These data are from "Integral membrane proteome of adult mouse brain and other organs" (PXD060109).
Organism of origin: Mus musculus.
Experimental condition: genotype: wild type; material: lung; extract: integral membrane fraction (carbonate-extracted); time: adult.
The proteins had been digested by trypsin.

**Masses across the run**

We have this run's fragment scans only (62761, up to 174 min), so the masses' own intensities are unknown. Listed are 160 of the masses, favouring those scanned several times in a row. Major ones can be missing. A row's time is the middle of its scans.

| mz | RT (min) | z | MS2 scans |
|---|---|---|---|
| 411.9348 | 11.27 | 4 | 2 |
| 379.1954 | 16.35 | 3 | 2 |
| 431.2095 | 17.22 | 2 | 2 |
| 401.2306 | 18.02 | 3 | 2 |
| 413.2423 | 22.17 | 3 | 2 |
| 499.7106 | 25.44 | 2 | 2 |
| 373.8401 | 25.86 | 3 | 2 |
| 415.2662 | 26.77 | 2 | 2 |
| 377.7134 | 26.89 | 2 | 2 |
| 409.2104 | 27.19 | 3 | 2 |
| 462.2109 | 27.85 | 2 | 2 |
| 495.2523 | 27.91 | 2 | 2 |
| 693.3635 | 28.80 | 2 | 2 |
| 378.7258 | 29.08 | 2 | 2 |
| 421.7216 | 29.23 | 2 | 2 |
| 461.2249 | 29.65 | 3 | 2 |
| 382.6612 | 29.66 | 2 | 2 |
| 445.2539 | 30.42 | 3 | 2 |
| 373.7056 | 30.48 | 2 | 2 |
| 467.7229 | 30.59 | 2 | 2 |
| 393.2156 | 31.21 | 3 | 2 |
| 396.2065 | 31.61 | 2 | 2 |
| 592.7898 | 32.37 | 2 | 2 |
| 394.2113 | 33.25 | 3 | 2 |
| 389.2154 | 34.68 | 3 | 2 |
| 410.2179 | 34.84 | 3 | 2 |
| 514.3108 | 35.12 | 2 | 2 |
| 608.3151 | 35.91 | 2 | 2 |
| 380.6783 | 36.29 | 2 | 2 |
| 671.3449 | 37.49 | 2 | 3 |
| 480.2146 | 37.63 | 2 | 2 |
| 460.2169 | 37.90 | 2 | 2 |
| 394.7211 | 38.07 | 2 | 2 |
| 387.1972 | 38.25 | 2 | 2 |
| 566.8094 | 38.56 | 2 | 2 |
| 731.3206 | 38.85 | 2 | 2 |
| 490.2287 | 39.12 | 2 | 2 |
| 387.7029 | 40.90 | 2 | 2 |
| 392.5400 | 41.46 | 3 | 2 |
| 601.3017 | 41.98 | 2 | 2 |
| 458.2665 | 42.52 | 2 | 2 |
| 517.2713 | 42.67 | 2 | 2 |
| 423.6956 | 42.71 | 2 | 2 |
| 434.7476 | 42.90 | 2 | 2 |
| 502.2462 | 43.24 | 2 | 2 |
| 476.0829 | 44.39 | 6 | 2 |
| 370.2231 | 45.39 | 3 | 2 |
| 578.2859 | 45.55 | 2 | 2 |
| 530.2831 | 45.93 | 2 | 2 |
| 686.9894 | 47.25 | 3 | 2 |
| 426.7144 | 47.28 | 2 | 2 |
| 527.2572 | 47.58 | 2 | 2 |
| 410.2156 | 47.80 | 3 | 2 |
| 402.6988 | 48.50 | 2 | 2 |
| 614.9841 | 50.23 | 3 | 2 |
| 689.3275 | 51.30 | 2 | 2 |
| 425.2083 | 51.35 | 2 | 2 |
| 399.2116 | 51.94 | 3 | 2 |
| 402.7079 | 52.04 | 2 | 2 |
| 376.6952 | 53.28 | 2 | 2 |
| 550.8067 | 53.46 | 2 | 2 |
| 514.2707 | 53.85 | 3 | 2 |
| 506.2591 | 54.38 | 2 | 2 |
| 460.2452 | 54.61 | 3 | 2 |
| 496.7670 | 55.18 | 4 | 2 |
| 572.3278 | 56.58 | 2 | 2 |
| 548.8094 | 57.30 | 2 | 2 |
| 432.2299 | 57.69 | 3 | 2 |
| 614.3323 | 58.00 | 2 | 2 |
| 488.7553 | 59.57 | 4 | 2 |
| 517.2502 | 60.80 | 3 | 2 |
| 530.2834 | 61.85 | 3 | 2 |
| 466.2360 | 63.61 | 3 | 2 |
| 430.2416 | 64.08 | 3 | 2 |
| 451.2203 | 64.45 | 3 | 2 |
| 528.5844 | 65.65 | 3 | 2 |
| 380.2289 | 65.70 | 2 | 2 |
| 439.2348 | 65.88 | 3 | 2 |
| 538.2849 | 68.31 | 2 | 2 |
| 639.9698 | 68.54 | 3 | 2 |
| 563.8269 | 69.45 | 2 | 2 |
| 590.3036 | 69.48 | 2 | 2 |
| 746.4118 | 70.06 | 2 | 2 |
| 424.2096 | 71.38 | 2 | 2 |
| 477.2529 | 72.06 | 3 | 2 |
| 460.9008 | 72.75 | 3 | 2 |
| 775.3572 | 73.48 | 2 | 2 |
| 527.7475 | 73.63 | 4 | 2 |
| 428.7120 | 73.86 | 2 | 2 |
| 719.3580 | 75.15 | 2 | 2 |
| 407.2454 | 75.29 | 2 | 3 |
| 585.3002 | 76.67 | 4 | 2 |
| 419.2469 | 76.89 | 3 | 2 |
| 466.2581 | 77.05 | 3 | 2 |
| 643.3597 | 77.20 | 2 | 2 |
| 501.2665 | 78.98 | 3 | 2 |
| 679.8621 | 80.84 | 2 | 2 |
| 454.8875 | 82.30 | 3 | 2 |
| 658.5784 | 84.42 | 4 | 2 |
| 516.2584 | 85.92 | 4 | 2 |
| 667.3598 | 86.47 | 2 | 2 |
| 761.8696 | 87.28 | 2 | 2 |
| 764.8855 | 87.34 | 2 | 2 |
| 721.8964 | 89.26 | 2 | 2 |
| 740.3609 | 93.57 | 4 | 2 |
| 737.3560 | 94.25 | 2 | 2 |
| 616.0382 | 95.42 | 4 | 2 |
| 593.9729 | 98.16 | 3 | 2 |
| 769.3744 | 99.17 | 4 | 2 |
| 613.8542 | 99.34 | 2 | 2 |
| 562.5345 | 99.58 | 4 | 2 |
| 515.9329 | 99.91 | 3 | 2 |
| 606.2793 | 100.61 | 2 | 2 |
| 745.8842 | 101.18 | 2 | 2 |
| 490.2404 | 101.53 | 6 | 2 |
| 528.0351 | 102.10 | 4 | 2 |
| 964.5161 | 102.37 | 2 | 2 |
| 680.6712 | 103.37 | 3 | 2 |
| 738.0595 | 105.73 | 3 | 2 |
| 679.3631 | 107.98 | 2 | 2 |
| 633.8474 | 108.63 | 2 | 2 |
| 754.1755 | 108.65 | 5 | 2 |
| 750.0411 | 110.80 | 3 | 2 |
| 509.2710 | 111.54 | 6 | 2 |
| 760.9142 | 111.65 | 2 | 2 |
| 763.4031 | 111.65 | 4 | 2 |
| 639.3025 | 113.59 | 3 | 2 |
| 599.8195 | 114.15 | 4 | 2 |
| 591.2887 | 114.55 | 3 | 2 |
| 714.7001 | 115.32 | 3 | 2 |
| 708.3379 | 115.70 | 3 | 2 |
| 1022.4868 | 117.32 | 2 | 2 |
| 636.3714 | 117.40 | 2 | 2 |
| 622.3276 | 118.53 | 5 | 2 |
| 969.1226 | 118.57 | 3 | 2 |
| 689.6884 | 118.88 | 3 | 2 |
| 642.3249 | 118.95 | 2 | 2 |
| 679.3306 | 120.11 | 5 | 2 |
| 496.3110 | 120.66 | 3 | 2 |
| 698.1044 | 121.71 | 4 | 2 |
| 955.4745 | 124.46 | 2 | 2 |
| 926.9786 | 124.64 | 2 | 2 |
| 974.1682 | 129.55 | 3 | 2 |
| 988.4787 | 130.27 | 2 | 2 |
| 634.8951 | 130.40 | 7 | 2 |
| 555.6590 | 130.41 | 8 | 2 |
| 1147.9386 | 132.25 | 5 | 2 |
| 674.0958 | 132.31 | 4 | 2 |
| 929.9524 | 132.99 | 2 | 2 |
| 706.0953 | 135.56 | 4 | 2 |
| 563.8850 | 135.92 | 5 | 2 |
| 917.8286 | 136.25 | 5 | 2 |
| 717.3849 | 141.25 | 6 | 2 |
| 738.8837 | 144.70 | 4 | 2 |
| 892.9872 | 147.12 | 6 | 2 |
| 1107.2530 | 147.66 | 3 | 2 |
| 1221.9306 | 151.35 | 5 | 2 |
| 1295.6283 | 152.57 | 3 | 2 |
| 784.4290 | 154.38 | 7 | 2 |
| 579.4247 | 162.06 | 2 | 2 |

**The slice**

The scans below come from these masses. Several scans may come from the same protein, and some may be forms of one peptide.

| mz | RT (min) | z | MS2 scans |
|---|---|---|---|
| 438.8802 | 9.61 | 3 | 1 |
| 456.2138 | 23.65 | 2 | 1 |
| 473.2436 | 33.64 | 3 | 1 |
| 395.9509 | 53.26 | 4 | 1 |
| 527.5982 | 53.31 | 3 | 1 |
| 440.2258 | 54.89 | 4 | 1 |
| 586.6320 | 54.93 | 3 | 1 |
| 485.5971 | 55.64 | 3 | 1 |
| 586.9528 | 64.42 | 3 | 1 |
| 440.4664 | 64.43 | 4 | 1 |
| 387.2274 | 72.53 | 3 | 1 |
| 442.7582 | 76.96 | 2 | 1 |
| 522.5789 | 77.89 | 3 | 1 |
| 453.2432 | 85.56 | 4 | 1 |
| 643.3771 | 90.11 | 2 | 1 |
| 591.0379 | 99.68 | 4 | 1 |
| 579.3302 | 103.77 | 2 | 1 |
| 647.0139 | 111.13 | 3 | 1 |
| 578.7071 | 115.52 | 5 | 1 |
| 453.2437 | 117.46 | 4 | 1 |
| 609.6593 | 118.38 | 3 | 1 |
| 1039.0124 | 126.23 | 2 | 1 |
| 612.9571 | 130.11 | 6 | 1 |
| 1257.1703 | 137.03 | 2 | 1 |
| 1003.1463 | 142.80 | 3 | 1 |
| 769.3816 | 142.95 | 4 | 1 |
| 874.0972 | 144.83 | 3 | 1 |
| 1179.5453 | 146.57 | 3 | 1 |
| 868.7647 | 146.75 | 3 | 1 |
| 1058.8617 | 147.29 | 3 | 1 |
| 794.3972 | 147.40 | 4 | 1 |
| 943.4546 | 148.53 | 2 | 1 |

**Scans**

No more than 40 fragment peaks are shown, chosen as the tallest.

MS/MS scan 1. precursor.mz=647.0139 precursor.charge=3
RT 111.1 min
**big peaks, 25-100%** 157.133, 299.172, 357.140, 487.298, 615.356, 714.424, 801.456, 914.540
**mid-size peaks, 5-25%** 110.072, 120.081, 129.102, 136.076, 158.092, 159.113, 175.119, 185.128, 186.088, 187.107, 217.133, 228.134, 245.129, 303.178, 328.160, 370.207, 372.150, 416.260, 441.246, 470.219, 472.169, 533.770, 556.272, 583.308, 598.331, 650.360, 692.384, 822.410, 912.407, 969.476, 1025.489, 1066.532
Likeliest peptide: ALNAADPGSDLLSVQALQR [99%]
Peak assignments: 157.133 a(2) | 158.092 y(1)-NH3 | 159.113 int(SV-CO) | 175.119 y(1) | 185.128 b(2) | 186.088 int(NA) | 187.107 int(SV) | 228.134 int(LN) | 299.172 b(3) | 303.178 y(2) | 357.140 int(DPGS) | 370.207 b(4) | 372.150 int(NAAD) | 416.260 y(3) | 441.246 b(5) | 487.298 y(4) | 556.272 b(6) | 583.308 int(PGSDLL) | 598.331 y(5)-NH3 | 615.356 y(5) | 692.384 y(13)^2 | 714.424 y(6) | 801.456 y(7) | 912.407 b(10) | 914.540 y(8) | 1025.489 b(11)

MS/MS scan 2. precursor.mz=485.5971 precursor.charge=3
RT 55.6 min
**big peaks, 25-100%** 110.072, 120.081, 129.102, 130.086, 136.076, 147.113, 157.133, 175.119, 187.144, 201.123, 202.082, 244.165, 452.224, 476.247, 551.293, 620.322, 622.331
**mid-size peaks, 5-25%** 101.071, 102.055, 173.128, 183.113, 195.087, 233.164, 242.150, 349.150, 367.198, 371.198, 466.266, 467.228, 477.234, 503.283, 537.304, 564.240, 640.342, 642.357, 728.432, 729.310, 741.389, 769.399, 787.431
Likeliest peptide: unidentified

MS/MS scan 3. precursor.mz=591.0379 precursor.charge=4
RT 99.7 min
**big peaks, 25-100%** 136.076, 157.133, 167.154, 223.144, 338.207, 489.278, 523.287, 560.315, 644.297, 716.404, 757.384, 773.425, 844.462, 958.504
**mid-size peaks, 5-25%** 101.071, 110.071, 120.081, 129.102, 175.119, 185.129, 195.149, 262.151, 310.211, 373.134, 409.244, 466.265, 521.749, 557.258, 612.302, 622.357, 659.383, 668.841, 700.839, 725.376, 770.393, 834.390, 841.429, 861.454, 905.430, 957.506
Likeliest peptide: LADEQYQLLSSAHAVEM[Oxidation]FHR [90%]
Peak assignments: 101.071 Q immonium | 110.071 H immonium | 120.081 F immonium | 136.076 Y immonium | 157.133 a(2) | 175.119 y(1) | 185.129 b(2) | 373.134 int(DEQ) | 521.749 y(8)^2 | 557.258 b(5) | 612.302 y(11)-CH4SO^2 | 644.297 y(11)^2 | 668.841 y(12)-CH4SO^2 | 700.839 y(12)^2 | 757.384 y(13)^2 | 770.393 y(6)-CH4SO | 834.390 y(6) | 841.429 y(7)-CH4SO | 905.430 y(7)

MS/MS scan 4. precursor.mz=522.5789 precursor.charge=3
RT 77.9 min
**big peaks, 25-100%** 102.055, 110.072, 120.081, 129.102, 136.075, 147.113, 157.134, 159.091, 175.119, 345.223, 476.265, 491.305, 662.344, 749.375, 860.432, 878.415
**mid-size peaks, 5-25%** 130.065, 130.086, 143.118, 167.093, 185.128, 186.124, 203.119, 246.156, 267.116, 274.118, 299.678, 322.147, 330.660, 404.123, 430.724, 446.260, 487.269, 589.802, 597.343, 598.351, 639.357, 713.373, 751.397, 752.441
Likeliest peptide: GKC[Carbamidomethyl]DQVESWMVAR [99%]
Peak assignments: 102.055 E immonium | 159.091 W immonium | 175.119 y(1) | 186.124 b(2) | 246.156 y(2) | 345.223 y(3) | 404.123 int(C[Carbamidomethyl]DQ) | 476.265 y(4) | 662.344 y(5) | 749.375 y(6) | 878.415 y(7)

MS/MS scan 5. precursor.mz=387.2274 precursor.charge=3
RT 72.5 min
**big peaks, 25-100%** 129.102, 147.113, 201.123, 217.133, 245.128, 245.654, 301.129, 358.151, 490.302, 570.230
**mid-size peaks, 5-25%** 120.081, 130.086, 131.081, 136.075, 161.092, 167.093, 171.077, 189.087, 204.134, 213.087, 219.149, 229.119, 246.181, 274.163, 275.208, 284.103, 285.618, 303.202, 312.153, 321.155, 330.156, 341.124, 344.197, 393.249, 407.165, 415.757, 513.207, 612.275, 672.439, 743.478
Likeliest peptide: DLTSAGNLLKK [99%]
Peak assignments: 129.102 y(1)-H2O | 130.086 y(1)-NH3 | 147.113 y(1) | 201.123 a(2) | 229.119 b(2) | 275.208 y(2) | 312.153 b(3)-H2O | 415.757 y(8)^2 | 672.439 y(6) | 743.478 y(7)

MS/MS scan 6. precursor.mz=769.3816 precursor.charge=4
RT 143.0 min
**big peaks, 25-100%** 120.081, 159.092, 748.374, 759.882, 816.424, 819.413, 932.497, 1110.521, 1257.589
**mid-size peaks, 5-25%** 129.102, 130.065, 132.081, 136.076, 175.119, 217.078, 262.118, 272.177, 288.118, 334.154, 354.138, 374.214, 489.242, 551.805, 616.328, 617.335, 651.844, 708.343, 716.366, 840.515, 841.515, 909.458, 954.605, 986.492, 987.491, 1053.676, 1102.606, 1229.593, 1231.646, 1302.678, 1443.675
Likeliest peptide: FNTSIRDFEFWLSEAEGLLAMKDQAR [99%]
Peak assignments: 120.081 F immonium | 159.092 W immonium | 175.119 y(1) | 262.118 b(2) | 288.118 int(SEA) | 334.154 int(FW) | 374.214 y(3) | 489.242 y(4) | 551.805 y(10)^2 | 616.328 y(11)^2 | 617.335 y(5) | 651.844 y(12)^2 | 716.366 y(13)^2 | 748.374 y(6) | 759.882 y(14)^2 | 816.424 y(15)^2 | 819.413 y(7) | 909.458 y(16)^2 | 932.497 y(8) | 1102.606 y(10) | 1110.521 b(9) | 1229.593 b(21)^2 | 1231.646 y(11) | 1257.589 b(10) | 1302.678 y(12) | 1443.675 b(11)

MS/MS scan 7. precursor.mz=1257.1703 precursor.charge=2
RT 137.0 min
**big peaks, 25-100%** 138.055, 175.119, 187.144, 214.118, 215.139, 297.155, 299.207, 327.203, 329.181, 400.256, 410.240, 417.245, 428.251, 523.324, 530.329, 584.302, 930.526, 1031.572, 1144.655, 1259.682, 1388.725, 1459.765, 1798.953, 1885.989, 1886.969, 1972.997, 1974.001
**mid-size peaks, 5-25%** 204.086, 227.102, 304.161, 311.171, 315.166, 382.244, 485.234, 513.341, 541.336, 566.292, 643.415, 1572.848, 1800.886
Likeliest peptide: TIGGVISSPELAEDLTGTEILLER [99%]
Peak assignments: 175.119 y(1) | 187.144 a(2) | 214.118 int(GGV) | 215.139 b(2) | 227.102 int(PE) | 304.161 y(2) | 311.171 b(4)-H2O | 327.203 int(IGGV) | 329.181 b(4) | 400.256 a(5) | 410.240 b(5)-H2O | 417.245 y(3) | 428.251 b(5) | 513.341 a(6) | 523.324 b(6)-H2O | 530.329 y(4) | 541.336 b(6) | 643.415 y(5) | 930.526 y(8) | 1031.572 y(9) | 1144.655 y(10) | 1259.682 y(11) | 1388.725 y(12) | 1459.765 y(13) | 1572.848 y(14) | 1798.953 y(16) | 1885.989 y(17) | 1972.997 y(18) | 1974.001 y(18) 13C

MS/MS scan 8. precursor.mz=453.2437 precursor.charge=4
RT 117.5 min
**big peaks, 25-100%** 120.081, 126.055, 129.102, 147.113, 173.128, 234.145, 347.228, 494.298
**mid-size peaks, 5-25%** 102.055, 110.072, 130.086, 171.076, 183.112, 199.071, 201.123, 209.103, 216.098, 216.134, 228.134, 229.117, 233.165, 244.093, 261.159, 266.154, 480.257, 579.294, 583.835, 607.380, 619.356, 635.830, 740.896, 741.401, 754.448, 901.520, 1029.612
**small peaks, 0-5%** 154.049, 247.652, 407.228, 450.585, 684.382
Likeliest peptide: ESLNEAHKFFLFLSK [99%]
Peak assignments: 102.055 a(1) | 110.072 H immonium | 120.081 F immonium | 129.102 y(1)-H2O | 130.086 y(1)-NH3 | 147.113 y(1) | 173.128 int(SL-CO) | 183.112 int(SL-H2O) | 199.071 b(2)-H2O | 201.123 int(SL) | 209.103 int(AH) | 216.098 int(NE-CO) | 216.134 y(2)-H2O | 228.134 int(LN) | 233.165 int(FL-CO) | 234.145 y(2) | 244.093 int(NE) | 247.652 y(4)^2 | 261.159 int(FL) | 347.228 y(3) | 494.298 y(4) | 583.835 y(9)^2 | 607.380 y(5) | 619.356 y(10)^2 | 740.896 y(12)^2 | 741.401 y(12)^2 13C | 754.448 y(6) | 901.520 y(7) | 1029.612 y(8)

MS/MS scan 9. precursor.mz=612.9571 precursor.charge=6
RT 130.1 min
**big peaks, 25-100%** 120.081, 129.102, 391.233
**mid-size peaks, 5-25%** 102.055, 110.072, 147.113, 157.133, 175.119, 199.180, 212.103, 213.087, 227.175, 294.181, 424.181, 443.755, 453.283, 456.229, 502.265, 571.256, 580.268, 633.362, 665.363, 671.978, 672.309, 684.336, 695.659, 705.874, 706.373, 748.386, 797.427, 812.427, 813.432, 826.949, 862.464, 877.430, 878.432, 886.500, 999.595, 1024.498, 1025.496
Likeliest peptide: HQEHHDDIKREDPTFQALEDFGTELIDSGHR [90%]
Peak assignments: 102.055 E immonium | 110.072 H immonium | 120.081 F immonium | 175.119 y(1) | 456.229 y(4) | 571.256 y(5) | 580.268 b(14)^3 | 671.978 b(16)^3 | 672.309 b(16)^3 13C | 684.336 y(6) | 695.659 b(17)^3 | 797.427 y(7)

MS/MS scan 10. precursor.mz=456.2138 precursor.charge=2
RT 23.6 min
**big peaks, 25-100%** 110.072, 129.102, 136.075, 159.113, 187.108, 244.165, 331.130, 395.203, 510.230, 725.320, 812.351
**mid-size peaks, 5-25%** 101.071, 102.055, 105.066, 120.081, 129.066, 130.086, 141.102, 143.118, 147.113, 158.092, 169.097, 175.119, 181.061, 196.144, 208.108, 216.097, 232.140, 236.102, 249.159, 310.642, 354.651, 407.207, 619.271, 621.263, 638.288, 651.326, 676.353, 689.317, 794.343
Likeliest peptide: VSSQDYGR [99%]
Peak assignments: 101.071 Q immonium | 136.075 Y immonium | 158.092 y(1)-NH3 | 159.113 a(2) | 169.097 b(2)-H2O | 175.119 y(1) | 187.108 b(2) | 216.097 int(SQ) | 232.140 y(2) | 310.642 y(5)-H2O^2 | 354.651 y(6)-NH3^2 | 395.203 y(3) | 510.230 y(4) | 621.263 y(5)-NH3 | 638.288 y(5) | 725.320 y(6) | 794.343 y(7)-H2O | 812.351 y(7)

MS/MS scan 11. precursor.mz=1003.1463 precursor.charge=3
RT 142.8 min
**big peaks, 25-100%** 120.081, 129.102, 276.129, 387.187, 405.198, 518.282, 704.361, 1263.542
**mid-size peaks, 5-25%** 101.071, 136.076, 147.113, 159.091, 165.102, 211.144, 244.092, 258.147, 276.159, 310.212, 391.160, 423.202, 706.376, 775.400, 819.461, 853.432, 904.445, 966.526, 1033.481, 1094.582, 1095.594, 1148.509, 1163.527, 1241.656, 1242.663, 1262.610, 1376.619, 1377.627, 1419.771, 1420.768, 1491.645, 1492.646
Likeliest peptide: LKETYALFQFFQDLDDEEAWIEEK [99%]
Peak assignments: 101.071 Q immonium | 120.081 F immonium | 129.102 y(1)-H2O | 136.076 Y immonium | 147.113 y(1) | 159.091 W immonium | 244.092 int(QD) | 258.147 y(2)-H2O | 387.187 y(3)-H2O | 391.160 int(FQD) | 405.198 y(3) | 423.202 int(FQF) | 518.282 y(4) | 704.361 y(5) | 706.376 b(6) | 775.400 y(6) | 819.461 b(7) | 904.445 y(7) | 966.526 b(8) | 1033.481 y(8) | 1094.582 b(9) | 1095.594 b(9) 13C | 1148.509 y(9) | 1241.656 b(10) | 1242.663 b(10) 13C | 1263.542 y(10) | 1376.619 y(11) | 1377.627 y(11) 13C | 1491.645 y(12) | 1492.646 y(12) 13C

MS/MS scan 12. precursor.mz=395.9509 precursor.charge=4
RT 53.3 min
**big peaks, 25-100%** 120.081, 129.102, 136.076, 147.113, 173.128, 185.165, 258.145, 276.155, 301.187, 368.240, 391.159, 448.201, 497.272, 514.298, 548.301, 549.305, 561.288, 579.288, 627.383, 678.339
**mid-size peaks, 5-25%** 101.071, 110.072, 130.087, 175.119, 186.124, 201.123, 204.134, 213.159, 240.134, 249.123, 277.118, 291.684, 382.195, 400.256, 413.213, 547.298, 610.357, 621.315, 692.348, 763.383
Likeliest peptide: FENVQSLAAAHHEK [99%]
Peak assignments: 101.071 Q immonium | 110.072 H immonium | 120.081 F immonium | 129.102 y(1)-H2O | 130.087 y(1)-NH3 | 147.113 y(1) | 249.123 a(2) | 258.145 y(2)-H2O | 276.155 y(2) | 277.118 b(2) | 382.195 y(7)^2 | 391.159 b(3) | 413.213 y(3) | 621.315 y(5) | 692.348 y(6) | 763.383 y(7)
Likely also present: KATVNLLGDEK [z=3] - 301.187 b(3) | 400.256 b(4) | 448.201 y(4) | 514.298 b(5) | 561.288 y(5) | 627.383 b(6)

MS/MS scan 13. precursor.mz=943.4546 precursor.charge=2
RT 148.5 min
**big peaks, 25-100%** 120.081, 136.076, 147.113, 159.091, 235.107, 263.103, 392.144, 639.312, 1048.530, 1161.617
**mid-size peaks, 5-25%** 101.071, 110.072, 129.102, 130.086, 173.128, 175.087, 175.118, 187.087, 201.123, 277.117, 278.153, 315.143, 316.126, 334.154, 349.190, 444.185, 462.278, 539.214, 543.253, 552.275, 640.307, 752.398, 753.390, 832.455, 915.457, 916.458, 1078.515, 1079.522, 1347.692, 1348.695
Likeliest peptide: DFEFWLSEAEGLLAMK [99%]
Peak assignments: 120.081 F immonium | 129.102 y(1)-H2O | 130.086 y(1)-NH3 | 147.113 y(1) | 159.091 W immonium | 173.128 int(LS-CO) | 201.123 int(LS) | 235.107 a(2) | 263.103 b(2) | 277.117 int(FE) | 278.153 y(2) | 334.154 int(FW) | 349.190 y(3) | 392.144 b(3) | 462.278 y(4) | 539.214 b(4) | 832.455 y(8) | 1048.530 y(10) | 1161.617 y(11) | 1347.692 y(12) | 1348.695 y(12) 13C
Likely also present: GAWEVISIEALTSDYLYYISNQYK [z=3] - 315.143 b(3) | 444.185 b(4) | 543.253 b(5) | 552.275 y(4) | 639.312 y(5) | 752.398 y(6) | 915.457 y(7) | 1078.515 y(8)

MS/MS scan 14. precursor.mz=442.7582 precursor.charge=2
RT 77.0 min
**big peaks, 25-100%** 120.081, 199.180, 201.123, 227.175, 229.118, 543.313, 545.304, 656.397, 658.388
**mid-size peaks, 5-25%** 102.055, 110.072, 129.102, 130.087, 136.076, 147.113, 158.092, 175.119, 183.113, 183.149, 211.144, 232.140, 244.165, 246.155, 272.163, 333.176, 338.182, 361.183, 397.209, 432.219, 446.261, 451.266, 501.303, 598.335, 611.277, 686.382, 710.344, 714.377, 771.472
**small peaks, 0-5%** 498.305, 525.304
Likeliest peptide: DIIPLGEK [99%]
Peak assignments: 102.055 E immonium | 129.102 y(1)-H2O | 130.087 y(1)-NH3 | 147.113 y(1) | 201.123 a(2) | 229.118 b(2) | 272.163 y(5)^2 | 333.176 y(3) | 397.209 int(PLGE) | 446.261 y(4) | 525.304 y(5)-H2O | 543.313 y(5) | 656.397 y(6)

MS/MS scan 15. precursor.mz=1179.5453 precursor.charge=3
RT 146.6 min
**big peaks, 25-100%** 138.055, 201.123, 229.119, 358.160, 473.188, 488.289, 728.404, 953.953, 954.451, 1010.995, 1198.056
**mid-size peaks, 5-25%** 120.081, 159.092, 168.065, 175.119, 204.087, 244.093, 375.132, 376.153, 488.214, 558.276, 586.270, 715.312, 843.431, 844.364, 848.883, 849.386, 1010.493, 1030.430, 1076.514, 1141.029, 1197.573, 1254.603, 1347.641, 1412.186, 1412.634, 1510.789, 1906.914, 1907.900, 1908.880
Likeliest peptide: DLEDLEEWINEMLPIAC[Carbamidomethyl]DESYKDPTNIQR [99%]
Peak assignments: 159.092 W immonium | 175.119 y(1) | 201.123 a(2) | 229.119 b(2) | 244.093 int(NE) | 358.160 b(3) | 375.132 int(NEM) | 473.188 b(4) | 488.214 int(INEM) | 558.276 a(5) | 586.270 b(5) | 715.312 b(6) | 728.404 y(6) | 843.431 y(7) | 844.364 b(7) | 848.883 y(14)^2 | 849.386 y(14)^2 13C | 953.953 y(16)^2 | 954.451 y(16)^2 13C | 1010.493 y(17)^2 | 1010.995 y(17)^2 13C | 1030.430 b(8) | 1906.914 y(16)

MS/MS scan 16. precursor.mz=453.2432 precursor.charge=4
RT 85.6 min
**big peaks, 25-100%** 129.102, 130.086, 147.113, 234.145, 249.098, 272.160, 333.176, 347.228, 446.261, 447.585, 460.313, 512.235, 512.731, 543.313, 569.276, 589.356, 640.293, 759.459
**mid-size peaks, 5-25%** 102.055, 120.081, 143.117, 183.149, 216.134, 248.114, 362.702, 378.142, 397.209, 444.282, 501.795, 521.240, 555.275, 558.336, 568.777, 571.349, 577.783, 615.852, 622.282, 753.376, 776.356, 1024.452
Against scan 14, this peptide measures about 925.44 Da heavier. The peaks in common include that scan's y(1), y(3), y(4), y(5) and y(5)^2.
Likeliest peptide: QHEVFERDIIPLGEK [90%]
Peak assignments: 102.055 E immonium | 120.081 F immonium | 129.102 y(1)-H2O | 130.086 y(1)-NH3 | 147.113 y(1) | 248.114 b(2)-H2O | 249.098 b(2)-NH3 | 272.160 y(5)^2 | 333.176 y(3) | 378.142 b(3)-NH3 | 397.209 int(PLGE) | 446.261 y(4) | 512.235 b(8)-H2O^2 | 512.731 b(8)-NH3^2 | 521.240 b(8)^2 | 543.313 y(5) | 568.777 b(9)-H2O^2 | 569.276 b(9)-H2O^2 13C | 577.783 b(9)^2 | 1024.452 b(8)-NH3
Likely also present: QDLDKGLELISK [z=3] - 234.145 y(2) | 347.228 y(3) | 460.313 y(4) | 589.356 y(5) | 759.459 y(7)

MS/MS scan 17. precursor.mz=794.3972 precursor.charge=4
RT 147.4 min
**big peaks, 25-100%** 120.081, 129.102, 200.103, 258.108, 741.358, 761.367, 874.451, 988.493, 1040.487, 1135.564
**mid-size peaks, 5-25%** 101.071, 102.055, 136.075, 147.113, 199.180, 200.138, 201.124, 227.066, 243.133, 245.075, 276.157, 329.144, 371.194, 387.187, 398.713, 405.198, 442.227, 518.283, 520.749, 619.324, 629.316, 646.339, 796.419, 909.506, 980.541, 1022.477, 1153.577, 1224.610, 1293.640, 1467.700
Likeliest peptide: EDPLKDLNDLAQELISSGTFNIDQIEEK [99%]
Peak assignments: 101.071 Q immonium | 102.055 a(1) | 120.081 F immonium | 129.102 y(1)-H2O | 147.113 y(1) | 200.103 int(AQ) | 201.124 int(IS) | 227.066 b(2)-H2O | 243.133 int(EL) | 245.075 b(2) | 258.108 int(QE) | 276.157 y(2) | 329.144 int(AQE) | 371.194 int(QEL) | 387.187 y(3)-H2O | 405.198 y(3) | 442.227 int(LAQE) | 518.283 y(4) | 520.749 b(9)^2 | 629.316 y(5)-NH3 | 646.339 y(5) | 741.358 b(13)^2 | 761.367 y(6) | 874.451 y(7) | 988.493 y(8) | 1022.477 b(9)-H2O | 1040.487 b(9) | 1135.564 y(9) | 1153.577 b(10) | 1224.610 b(11) | 1293.640 y(11) | 1467.700 y(13)

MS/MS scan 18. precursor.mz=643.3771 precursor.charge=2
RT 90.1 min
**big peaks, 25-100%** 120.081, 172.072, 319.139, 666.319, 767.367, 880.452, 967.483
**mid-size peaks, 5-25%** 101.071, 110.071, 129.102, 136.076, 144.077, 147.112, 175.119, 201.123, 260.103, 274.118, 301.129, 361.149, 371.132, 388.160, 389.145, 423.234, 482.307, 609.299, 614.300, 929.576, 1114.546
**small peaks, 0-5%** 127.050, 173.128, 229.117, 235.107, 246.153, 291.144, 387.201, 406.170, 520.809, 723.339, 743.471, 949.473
Likeliest peptide: DLQSVQNLLKK [90%]
Peak assignments: 101.071 Q immonium | 129.102 y(1)-H2O | 147.112 y(1) | 201.123 a(2) | 229.117 b(2) | 520.809 y(9)-NH3^2 | 743.471 y(6) | 767.367 b(7)-H2O | 880.452 b(8)-H2O | 929.576 y(8)

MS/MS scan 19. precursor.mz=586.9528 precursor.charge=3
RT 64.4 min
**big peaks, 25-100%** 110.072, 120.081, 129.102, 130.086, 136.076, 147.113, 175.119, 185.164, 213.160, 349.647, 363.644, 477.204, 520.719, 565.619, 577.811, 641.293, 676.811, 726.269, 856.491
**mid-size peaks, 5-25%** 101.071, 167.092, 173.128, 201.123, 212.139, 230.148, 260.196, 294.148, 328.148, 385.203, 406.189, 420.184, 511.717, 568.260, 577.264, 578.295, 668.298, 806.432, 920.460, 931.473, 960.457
Likeliest peptide: SDDRDHLNSLQALM[Oxidation]K [99%]
Peak assignments: 101.071 Q immonium | 110.072 H immonium | 129.102 y(1)-H2O | 130.086 y(1)-NH3 | 147.113 y(1) | 173.128 int(SL-CO) | 201.123 int(SL) | 230.148 y(2)-CH4SO | 294.148 y(2) | 363.644 b(6)^2 | 420.184 b(7)^2 | 477.204 b(8)^2 | 511.717 b(9)-H2O^2 | 520.719 b(9)^2 | 565.619 precursor-CH4SO^3 | 568.260 b(10)-H2O^2 | 577.264 b(10)^2 | 641.293 b(11)^2 | 668.298 b(12)-NH3^2 | 676.811 b(12)^2 | 726.269 b(6) | 806.432 y(7) | 856.491 y(8)-CH4SO

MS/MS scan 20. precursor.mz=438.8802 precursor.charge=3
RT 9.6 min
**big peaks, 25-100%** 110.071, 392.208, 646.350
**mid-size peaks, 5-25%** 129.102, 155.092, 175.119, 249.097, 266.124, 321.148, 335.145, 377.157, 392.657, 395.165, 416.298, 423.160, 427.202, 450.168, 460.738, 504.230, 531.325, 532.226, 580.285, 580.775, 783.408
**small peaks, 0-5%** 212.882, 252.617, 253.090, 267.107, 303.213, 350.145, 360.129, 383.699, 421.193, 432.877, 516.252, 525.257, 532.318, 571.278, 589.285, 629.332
Likeliest peptide: HQEHHDDIKR [99%]
Peak assignments: 110.071 H immonium | 175.119 y(1) | 249.097 b(2)-NH3 | 253.090 int(HD) | 266.124 b(2) | 267.107 int(EH) | 303.213 y(2) | 335.145 b(5)^2 | 377.157 b(3)-H2O | 383.699 y(6)-NH3^2 | 392.208 y(6)^2 | 392.657 b(6)^2 | 395.165 b(3) | 416.298 y(3) | 432.877 precursor-H2O^3 | 450.168 b(7)^2 | 460.738 y(7)^2 | 504.230 a(4) | 516.252 y(8)-H2O^2 | 525.257 y(8)^2 | 531.325 y(4) | 532.226 b(4) | 580.285 y(9)-H2O^2 | 580.775 y(9)-NH3^2 | 589.285 y(9)^2 | 629.332 y(5)-NH3 | 646.350 y(5) | 783.408 y(6)

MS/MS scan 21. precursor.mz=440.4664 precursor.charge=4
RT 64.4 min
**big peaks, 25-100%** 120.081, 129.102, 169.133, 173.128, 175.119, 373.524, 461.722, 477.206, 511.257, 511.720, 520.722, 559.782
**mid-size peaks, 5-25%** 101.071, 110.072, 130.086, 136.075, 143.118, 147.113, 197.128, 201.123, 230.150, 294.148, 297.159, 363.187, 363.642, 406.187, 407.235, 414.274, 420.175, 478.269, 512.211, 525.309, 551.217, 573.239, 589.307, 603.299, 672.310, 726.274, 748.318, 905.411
The same neutral mass as scan 19, at another charge and at about the same time. The peaks in common include that scan's b(6), b(6)^2, b(8)^2, b(9)^2, y(1) and y(2).
Likeliest peptide: SDDRDHLNSLQALM[Oxidation]K [99%]
Peak assignments: 101.071 Q immonium | 110.072 H immonium | 129.102 y(1)-H2O | 130.086 y(1)-NH3 | 147.113 y(1) | 230.150 y(2)-CH4SO | 294.148 y(2) | 363.642 b(6)^2 | 407.235 y(3) | 477.206 b(8)^2 | 478.269 y(4) | 511.720 b(9)-H2O^2 | 512.211 b(9)-NH3^2 | 520.722 b(9)^2 | 726.274 b(6)

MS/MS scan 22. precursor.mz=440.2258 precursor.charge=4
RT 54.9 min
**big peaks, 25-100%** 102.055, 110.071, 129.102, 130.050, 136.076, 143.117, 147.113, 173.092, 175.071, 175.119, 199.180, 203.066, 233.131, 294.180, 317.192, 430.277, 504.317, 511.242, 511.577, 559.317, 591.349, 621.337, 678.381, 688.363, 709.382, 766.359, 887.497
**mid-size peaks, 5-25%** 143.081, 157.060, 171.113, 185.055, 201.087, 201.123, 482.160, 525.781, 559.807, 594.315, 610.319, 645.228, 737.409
Likeliest peptide: LIDNDHYAKEEIAAR [99%]
Peak assignments: 102.055 E immonium | 110.071 H immonium | 136.076 Y immonium | 175.119 y(1) | 199.180 a(2) | 317.192 y(3) | 430.277 y(4) | 482.160 int(DNDH) | 511.242 y(13)^3 | 511.577 y(13)^3 13C | 525.781 y(9)^2 | 559.317 y(5) | 594.315 y(10)^2 | 688.363 y(6) | 766.359 y(13)^2 | 887.497 y(8)

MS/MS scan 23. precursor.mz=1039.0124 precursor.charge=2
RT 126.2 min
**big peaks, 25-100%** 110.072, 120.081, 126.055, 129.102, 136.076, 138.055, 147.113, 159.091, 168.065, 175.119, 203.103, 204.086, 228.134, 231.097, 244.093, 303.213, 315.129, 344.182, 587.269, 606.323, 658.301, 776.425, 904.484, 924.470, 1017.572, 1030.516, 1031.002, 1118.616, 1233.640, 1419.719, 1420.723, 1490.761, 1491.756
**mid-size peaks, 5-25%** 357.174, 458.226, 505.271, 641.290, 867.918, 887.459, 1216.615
Likeliest peptide: TELNEAWDTLQGLTSDRK [99%]
Peak assignments: 129.102 y(1)-H2O | 147.113 y(1) | 159.091 W immonium | 203.103 a(2) | 228.134 int(LN) | 231.097 b(2) | 244.093 int(NE) | 303.213 y(2) | 315.129 int(NEA) | 344.182 b(3) | 357.174 int(ELN) | 458.226 b(4) | 505.271 y(4) | 587.269 b(5) | 606.323 y(5) | 658.301 b(6) | 776.425 y(7) | 887.459 y(8)-NH3 | 904.484 y(8) | 1017.572 y(9) | 1030.516 precursor-NH3^2 | 1118.616 y(10) | 1216.615 y(11)-NH3 | 1233.640 y(11) | 1419.719 y(12) | 1420.723 y(12) 13C | 1490.761 y(13) | 1491.756 y(13) 13C

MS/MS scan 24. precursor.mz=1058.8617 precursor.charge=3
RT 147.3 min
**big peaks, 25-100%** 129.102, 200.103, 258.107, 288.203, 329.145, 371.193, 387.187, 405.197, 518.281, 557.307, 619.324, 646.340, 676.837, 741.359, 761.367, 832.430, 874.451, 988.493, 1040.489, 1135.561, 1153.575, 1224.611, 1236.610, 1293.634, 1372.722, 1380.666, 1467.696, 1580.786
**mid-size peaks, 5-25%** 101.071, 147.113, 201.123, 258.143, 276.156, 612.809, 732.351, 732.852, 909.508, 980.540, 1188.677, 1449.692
Same neutral mass as scan 17, at another charge and at about the same time. Recurring here: scan 17's y(4), y(5), y(6), y(7), y(8), y(9), y(11) and y(13).
Likeliest peptide: EDPLKDLNDLAQELISSGTFNIDQIEEK [99%]
Peak assignments: 101.071 Q immonium | 129.102 y(1)-H2O | 147.113 y(1) | 200.103 int(AQ) | 201.123 int(IS) | 258.107 int(QE) | 258.143 y(2)-H2O | 276.156 y(2) | 329.145 int(AQE) | 371.193 int(QEL) | 387.187 y(3)-H2O | 405.197 y(3) | 518.281 y(4) | 612.809 b(11)^2 | 646.340 y(5) | 676.837 b(12)^2 | 732.351 b(13)-H2O^2 | 732.852 b(13)-NH3^2 | 741.359 b(13)^2 | 761.367 y(6) | 874.451 y(7) | 988.493 y(8) | 1040.489 b(9) | 1135.561 y(9) | 1153.575 b(10) | 1224.611 b(11) | 1236.610 y(10) | 1293.634 y(11) | 1380.666 y(12) | 1449.692 y(13)-H2O | 1467.696 y(13) | 1580.786 y(14)
Likely also present: LHLQQQLDLVATLSQLGLQELFQGPDLR [z=3] - 288.203 y(2) | 557.307 y(5) | 832.430 y(7) | 1188.677 b(10) | 1372.722 y(12)

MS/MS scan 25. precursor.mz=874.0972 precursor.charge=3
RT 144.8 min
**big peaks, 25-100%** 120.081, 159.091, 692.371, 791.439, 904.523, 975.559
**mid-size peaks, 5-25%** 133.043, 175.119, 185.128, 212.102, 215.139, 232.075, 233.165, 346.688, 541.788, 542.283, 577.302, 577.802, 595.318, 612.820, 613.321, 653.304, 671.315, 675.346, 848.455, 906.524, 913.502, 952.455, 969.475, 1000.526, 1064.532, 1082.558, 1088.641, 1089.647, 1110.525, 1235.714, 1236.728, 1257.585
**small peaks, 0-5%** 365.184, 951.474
Against scan 6, the neutral mass is about 454.23 Da lighter. Shared peaks include that scan's b(9) and b(10). Moved by the same mass: that scan's y(7) to 365.184 (y(3) here), y(12) to 848.455 (y(8) here).
Likeliest peptide: FNTSIRDFEFWLSEAEGLLAM[Oxidation]K [60%]
Peak assignments: 120.081 F immonium | 159.091 W immonium | 365.184 y(3) | 848.455 y(8) | 913.502 y(9)-CH4SO | 1000.526 y(10)-CH4SO | 1064.532 y(10) | 1110.525 b(9) | 1257.585 b(10)

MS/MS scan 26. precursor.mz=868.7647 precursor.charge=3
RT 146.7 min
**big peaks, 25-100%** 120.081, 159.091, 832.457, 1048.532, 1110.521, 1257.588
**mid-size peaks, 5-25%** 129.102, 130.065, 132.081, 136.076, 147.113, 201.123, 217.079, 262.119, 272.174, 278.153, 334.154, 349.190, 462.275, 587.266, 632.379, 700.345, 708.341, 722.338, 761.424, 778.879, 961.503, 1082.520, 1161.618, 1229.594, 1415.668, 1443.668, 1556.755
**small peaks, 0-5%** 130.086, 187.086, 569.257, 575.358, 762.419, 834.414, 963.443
Relative to scan 6, this peptide measures about 470.23 Da lighter. The peaks in common include scan 6's b(2), b(9), b(10), b(11) and b(21)^2. Moved by the same mass: scan 6's y(5) to 147.113 (y(1) here), y(6) to 278.153 (y(2) here), y(7) to 349.190 (y(3) here), y(8) to 462.275 (y(4) here), y(10) to 632.379 (y(6) here).
Likeliest peptide: FNTSIRDFEFWLSEAEGLLAMK [99%]
Peak assignments: 120.081 F immonium | 129.102 y(1)-H2O | 130.086 y(1)-NH3 | 147.113 y(1) | 159.091 W immonium | 201.123 int(SI) | 262.119 b(2) | 278.153 y(2) | 334.154 int(FW) | 349.190 y(3) | 462.275 y(4) | 575.358 y(5) | 632.379 y(6) | 722.338 b(11)^2 | 761.424 y(7) | 778.879 b(12)^2 | 832.457 y(8) | 834.414 b(7) | 961.503 y(9) | 1048.532 y(10) | 1082.520 a(9) | 1110.521 b(9) | 1161.618 y(11) | 1229.594 b(21)^2 | 1257.588 b(10) | 1415.668 a(11) | 1443.668 b(11) | 1556.755 b(12)

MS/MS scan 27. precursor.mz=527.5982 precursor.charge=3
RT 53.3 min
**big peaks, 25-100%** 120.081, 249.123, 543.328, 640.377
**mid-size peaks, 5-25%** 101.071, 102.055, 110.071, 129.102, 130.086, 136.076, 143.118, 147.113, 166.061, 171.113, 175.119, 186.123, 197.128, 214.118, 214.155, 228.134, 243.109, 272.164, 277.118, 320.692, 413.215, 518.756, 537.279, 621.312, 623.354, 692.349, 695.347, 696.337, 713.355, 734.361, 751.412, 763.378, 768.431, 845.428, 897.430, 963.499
Same neutral mass as scan 12, at another charge and at about the same time. Recurring here: that scan's b(2), y(1), y(3), y(5), y(6) and y(7).
Likeliest peptide: FENVQSLAAAHHEK [99%]
Peak assignments: 101.071 Q immonium | 102.055 E immonium | 110.071 H immonium | 120.081 F immonium | 129.102 y(1)-H2O | 130.086 y(1)-NH3 | 147.113 y(1) | 214.118 int(AAA) | 249.123 a(2) | 277.118 b(2) | 413.215 y(3) | 537.279 y(10)-H2O^2 | 621.312 y(5) | 692.349 y(6) | 763.378 y(7) | 963.499 y(9)
Likely also present: AVNQQTAVQPPATVR [z=3] - 171.113 b(2) | 175.119 y(1) | 543.328 y(5) | 640.377 y(6) | 713.355 b(7) | 768.431 y(7)

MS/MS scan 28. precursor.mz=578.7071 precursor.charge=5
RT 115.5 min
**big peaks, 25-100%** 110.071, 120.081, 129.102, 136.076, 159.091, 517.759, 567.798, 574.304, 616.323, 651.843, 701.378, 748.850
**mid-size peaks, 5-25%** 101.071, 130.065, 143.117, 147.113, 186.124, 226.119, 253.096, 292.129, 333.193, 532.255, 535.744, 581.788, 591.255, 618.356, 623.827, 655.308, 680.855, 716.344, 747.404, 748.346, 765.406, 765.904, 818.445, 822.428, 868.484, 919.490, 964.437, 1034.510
Likeliest peptide: RLEGELVAHEPAVQNVLDTAESLRDK [99%]
Peak assignments: 101.071 Q immonium | 110.071 H immonium | 129.102 y(1)-H2O | 147.113 y(1) | 517.759 y(9)^2 | 567.798 b(10)^2 | 574.304 y(10)^2 | 616.323 b(11)^2 | 618.356 y(5) | 651.843 b(12)^2 | 680.855 y(12)^2 | 701.378 b(13)^2 | 747.404 y(6) | 765.406 b(14)^2 | 765.904 b(14)^2 13C | 822.428 b(15)^2 | 868.484 b(8) | 919.490 y(8) | 1034.510 y(9)

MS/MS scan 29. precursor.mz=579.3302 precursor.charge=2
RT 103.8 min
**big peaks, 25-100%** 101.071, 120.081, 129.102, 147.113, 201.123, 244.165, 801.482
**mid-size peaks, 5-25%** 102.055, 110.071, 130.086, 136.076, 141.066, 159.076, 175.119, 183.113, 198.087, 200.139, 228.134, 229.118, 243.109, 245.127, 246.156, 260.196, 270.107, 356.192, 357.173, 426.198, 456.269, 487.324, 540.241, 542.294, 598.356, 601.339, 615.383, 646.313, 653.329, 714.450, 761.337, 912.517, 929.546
Relative to scan 18, the neutral mass is about 128.09 Da lighter. Shared peaks include scan 18's b(2) and y(1). Moved by the same mass: scan 18's y(6) to 615.383 (y(5) here), y(8) to 801.482 (y(7) here).
Likeliest peptide: DLQSVQNLLK [99%]
Peak assignments: 101.071 Q immonium | 129.102 y(1)-H2O | 130.086 y(1)-NH3 | 147.113 y(1) | 200.139 int(VQ-CO) | 201.123 a(2) | 228.134 int(VQ) | 229.118 b(2) | 243.109 int(QN) | 260.196 y(2) | 356.192 int(QNL) | 357.173 b(3) | 426.198 b(4)-H2O | 456.269 y(8)-H2O^2 | 487.324 y(4) | 598.356 y(5)-NH3 | 615.383 y(5) | 653.329 b(6)-H2O | 714.450 y(6) | 801.482 y(7) | 912.517 y(8)-NH3 | 929.546 y(8)

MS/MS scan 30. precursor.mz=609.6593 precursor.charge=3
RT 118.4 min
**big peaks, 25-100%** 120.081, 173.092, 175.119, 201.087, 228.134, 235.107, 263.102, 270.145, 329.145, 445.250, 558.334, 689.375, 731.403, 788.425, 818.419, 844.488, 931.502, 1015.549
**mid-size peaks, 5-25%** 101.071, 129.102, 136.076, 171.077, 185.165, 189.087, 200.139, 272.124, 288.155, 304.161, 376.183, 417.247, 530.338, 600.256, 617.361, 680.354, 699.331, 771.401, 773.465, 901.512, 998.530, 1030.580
Likeliest peptide: AEQVDGVINLGNSLIER [99%]
Peak assignments: 101.071 Q immonium | 173.092 a(2) | 175.119 y(1) | 201.087 b(2) | 272.124 int(VDG) | 304.161 y(2) | 329.145 b(3) | 417.247 y(3) | 600.256 b(6) | 617.361 y(5) | 699.331 b(7) | 731.403 y(6) | 771.401 y(7)-NH3 | 788.425 y(7) | 901.512 y(8) | 998.530 y(9)-NH3 | 1015.549 y(9)

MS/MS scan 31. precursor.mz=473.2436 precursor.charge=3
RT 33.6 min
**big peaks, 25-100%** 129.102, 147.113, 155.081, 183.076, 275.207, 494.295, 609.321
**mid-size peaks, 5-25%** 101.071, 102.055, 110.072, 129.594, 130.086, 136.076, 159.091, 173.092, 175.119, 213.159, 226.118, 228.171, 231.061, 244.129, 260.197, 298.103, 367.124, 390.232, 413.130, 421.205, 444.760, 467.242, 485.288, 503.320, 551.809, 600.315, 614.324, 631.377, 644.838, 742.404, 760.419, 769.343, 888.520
Likeliest peptide: EADDVKEQIDKK [99%]
Peak assignments: 101.071 Q immonium | 102.055 a(1) | 129.102 y(1)-H2O | 129.594 y(2)-NH3^2 | 130.086 y(1)-NH3 | 147.113 y(1) | 173.092 a(2) | 183.076 b(2)-H2O | 228.171 int(VK) | 231.061 int(DD) | 244.129 int(DK) | 275.207 y(2) | 298.103 b(3)-H2O | 390.232 y(3) | 413.130 b(4)-H2O | 444.760 y(7)^2 | 467.242 precursor-H2O^3 | 485.288 y(8)-H2O^2 | 494.295 y(8)^2 | 503.320 y(4) | 551.809 y(9)^2 | 600.315 y(10)-H2O^2 | 609.321 y(10)^2 | 631.377 y(5) | 644.838 y(11)^2 | 742.404 y(6)-H2O | 760.419 y(6) | 769.343 b(7)-H2O | 888.520 y(7)

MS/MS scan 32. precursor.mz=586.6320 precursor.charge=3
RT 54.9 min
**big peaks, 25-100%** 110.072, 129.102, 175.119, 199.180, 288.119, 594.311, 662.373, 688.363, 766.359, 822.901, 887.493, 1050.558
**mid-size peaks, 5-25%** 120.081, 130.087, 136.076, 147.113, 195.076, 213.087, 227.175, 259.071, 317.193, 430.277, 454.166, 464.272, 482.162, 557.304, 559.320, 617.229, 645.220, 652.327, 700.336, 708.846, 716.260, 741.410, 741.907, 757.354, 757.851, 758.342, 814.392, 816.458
The same neutral mass as scan 22, at another charge and at about the same time. The peaks in common include scan 22's y(1), y(3), y(4), y(5), y(6), y(8), y(10)^2 and y(13)^2.
Likeliest peptide: LIDNDHYAKEEIAAR [99%]
Peak assignments: 110.072 H immonium | 136.076 Y immonium | 175.119 y(1) | 199.180 a(2) | 227.175 b(2) | 317.193 y(3) | 430.277 y(4) | 482.162 int(DNDH) | 559.320 y(5) | 594.311 y(10)^2 | 688.363 y(6) | 700.336 y(12)-NH3^2 | 708.846 y(12)^2 | 757.354 y(13)-H2O^2 | 757.851 y(13)-NH3^2 | 766.359 y(13)^2 | 814.392 y(14)-NH3^2 | 816.458 y(7) | 822.901 y(14)^2 | 887.493 y(8) | 1050.558 y(9)

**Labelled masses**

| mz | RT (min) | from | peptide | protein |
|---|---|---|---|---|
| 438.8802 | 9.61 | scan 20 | HQEHHDDIKR | Spta1 |
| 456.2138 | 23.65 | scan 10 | VSSQDYGR | Spta1 |
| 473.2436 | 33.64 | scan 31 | EADDVKEQIDKK | Spta1 |
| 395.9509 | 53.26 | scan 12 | FENVQSLAAAHHEK | Spta1 |
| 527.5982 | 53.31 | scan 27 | FENVQSLAAAHHEK | Spta1 |
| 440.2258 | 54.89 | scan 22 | LIDNDHYAKEEIAAR | Spta1 |
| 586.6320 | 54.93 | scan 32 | LIDNDHYAKEEIAAR | Spta1 |
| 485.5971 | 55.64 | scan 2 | unlabelled | - |
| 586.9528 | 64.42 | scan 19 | SDDRDHLNSLQALM[Oxidation]K | Spta1 |
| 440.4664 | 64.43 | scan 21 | SDDRDHLNSLQALM[Oxidation]K | Spta1 |
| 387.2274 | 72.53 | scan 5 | DLTSAGNLLKK | Spta1 |
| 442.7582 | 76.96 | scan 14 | DIIPLGEK | Spta1 |
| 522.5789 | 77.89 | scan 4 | GKC[Carbamidomethyl]DQVESWMVAR | Spta1 |
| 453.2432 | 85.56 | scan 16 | QHEVFERDIIPLGEK | Spta1 |
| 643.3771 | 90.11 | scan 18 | DLQSVQNLLKK | Spta1 |
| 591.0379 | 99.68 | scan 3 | LADEQYQLLSSAHAVEM[Oxidation]FHR | Spta1 |
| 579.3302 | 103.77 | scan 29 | DLQSVQNLLK | Spta1 |
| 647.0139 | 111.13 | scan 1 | ALNAADPGSDLLSVQALQR | Spta1 |
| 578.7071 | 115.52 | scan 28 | RLEGELVAHEPAVQNVLDTAESLRDK | Spta1 |
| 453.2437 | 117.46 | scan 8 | ESLNEAHKFFLFLSK | Spta1 |
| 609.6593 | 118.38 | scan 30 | AEQVDGVINLGNSLIER | Spta1 |
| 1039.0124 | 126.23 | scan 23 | TELNEAWDTLQGLTSDRK | Spta1 |
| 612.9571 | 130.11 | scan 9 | HQEHHDDIKREDPTFQALEDFGTELIDSGHR | Spta1 |
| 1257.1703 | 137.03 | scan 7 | TIGGVISSPELAEDLTGTEILLER | Spta1 |
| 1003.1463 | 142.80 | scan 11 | LKETYALFQFFQDLDDEEAWIEEK | Spta1 |
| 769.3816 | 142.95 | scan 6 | FNTSIRDFEFWLSEAEGLLAMKDQAR | Spta1 |
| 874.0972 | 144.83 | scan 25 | FNTSIRDFEFWLSEAEGLLAM[Oxidation]K (uncertain) | Spta1, if the peptide is right |
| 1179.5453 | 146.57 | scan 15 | DLEDLEEWINEMLPIAC[Carbamidomethyl]DESYKDPTNIQR | Spta1 |
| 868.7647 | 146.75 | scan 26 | FNTSIRDFEFWLSEAEGLLAMK | Spta1 |
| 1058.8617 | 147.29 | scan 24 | EDPLKDLNDLAQELISSGTFNIDQIEEK | Spta1 |
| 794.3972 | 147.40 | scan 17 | EDPLKDLNDLAQELISSGTFNIDQIEEK | Spta1 |
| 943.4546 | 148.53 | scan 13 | DFEFWLSEAEGLLAMK | Spta1 |

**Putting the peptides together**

- Scans 1, 3, 4, 5, 6, 7, 8, 9, 10, 11, 12, 13, 14, 15, 16, 17, 18, 19, 20, 21, 22, 23, 24, 26, 27, 28, 29, 30, 31 and 32: 26 peptides of Spectrin alpha chain, erythrocytic 1 (Spta1, P08032). These scans cover residues 1169-1200, 1203-1236, 1263-1295, 1305-1359, 1400-1412, 1418-1432, 1458-1472, 1506-1534, 1550-1566, 1610-1646, 1658-1685, 1693-1730, 1734-1752 and 1755-1780 of its 2415 residues. Scan 25 may belong here too.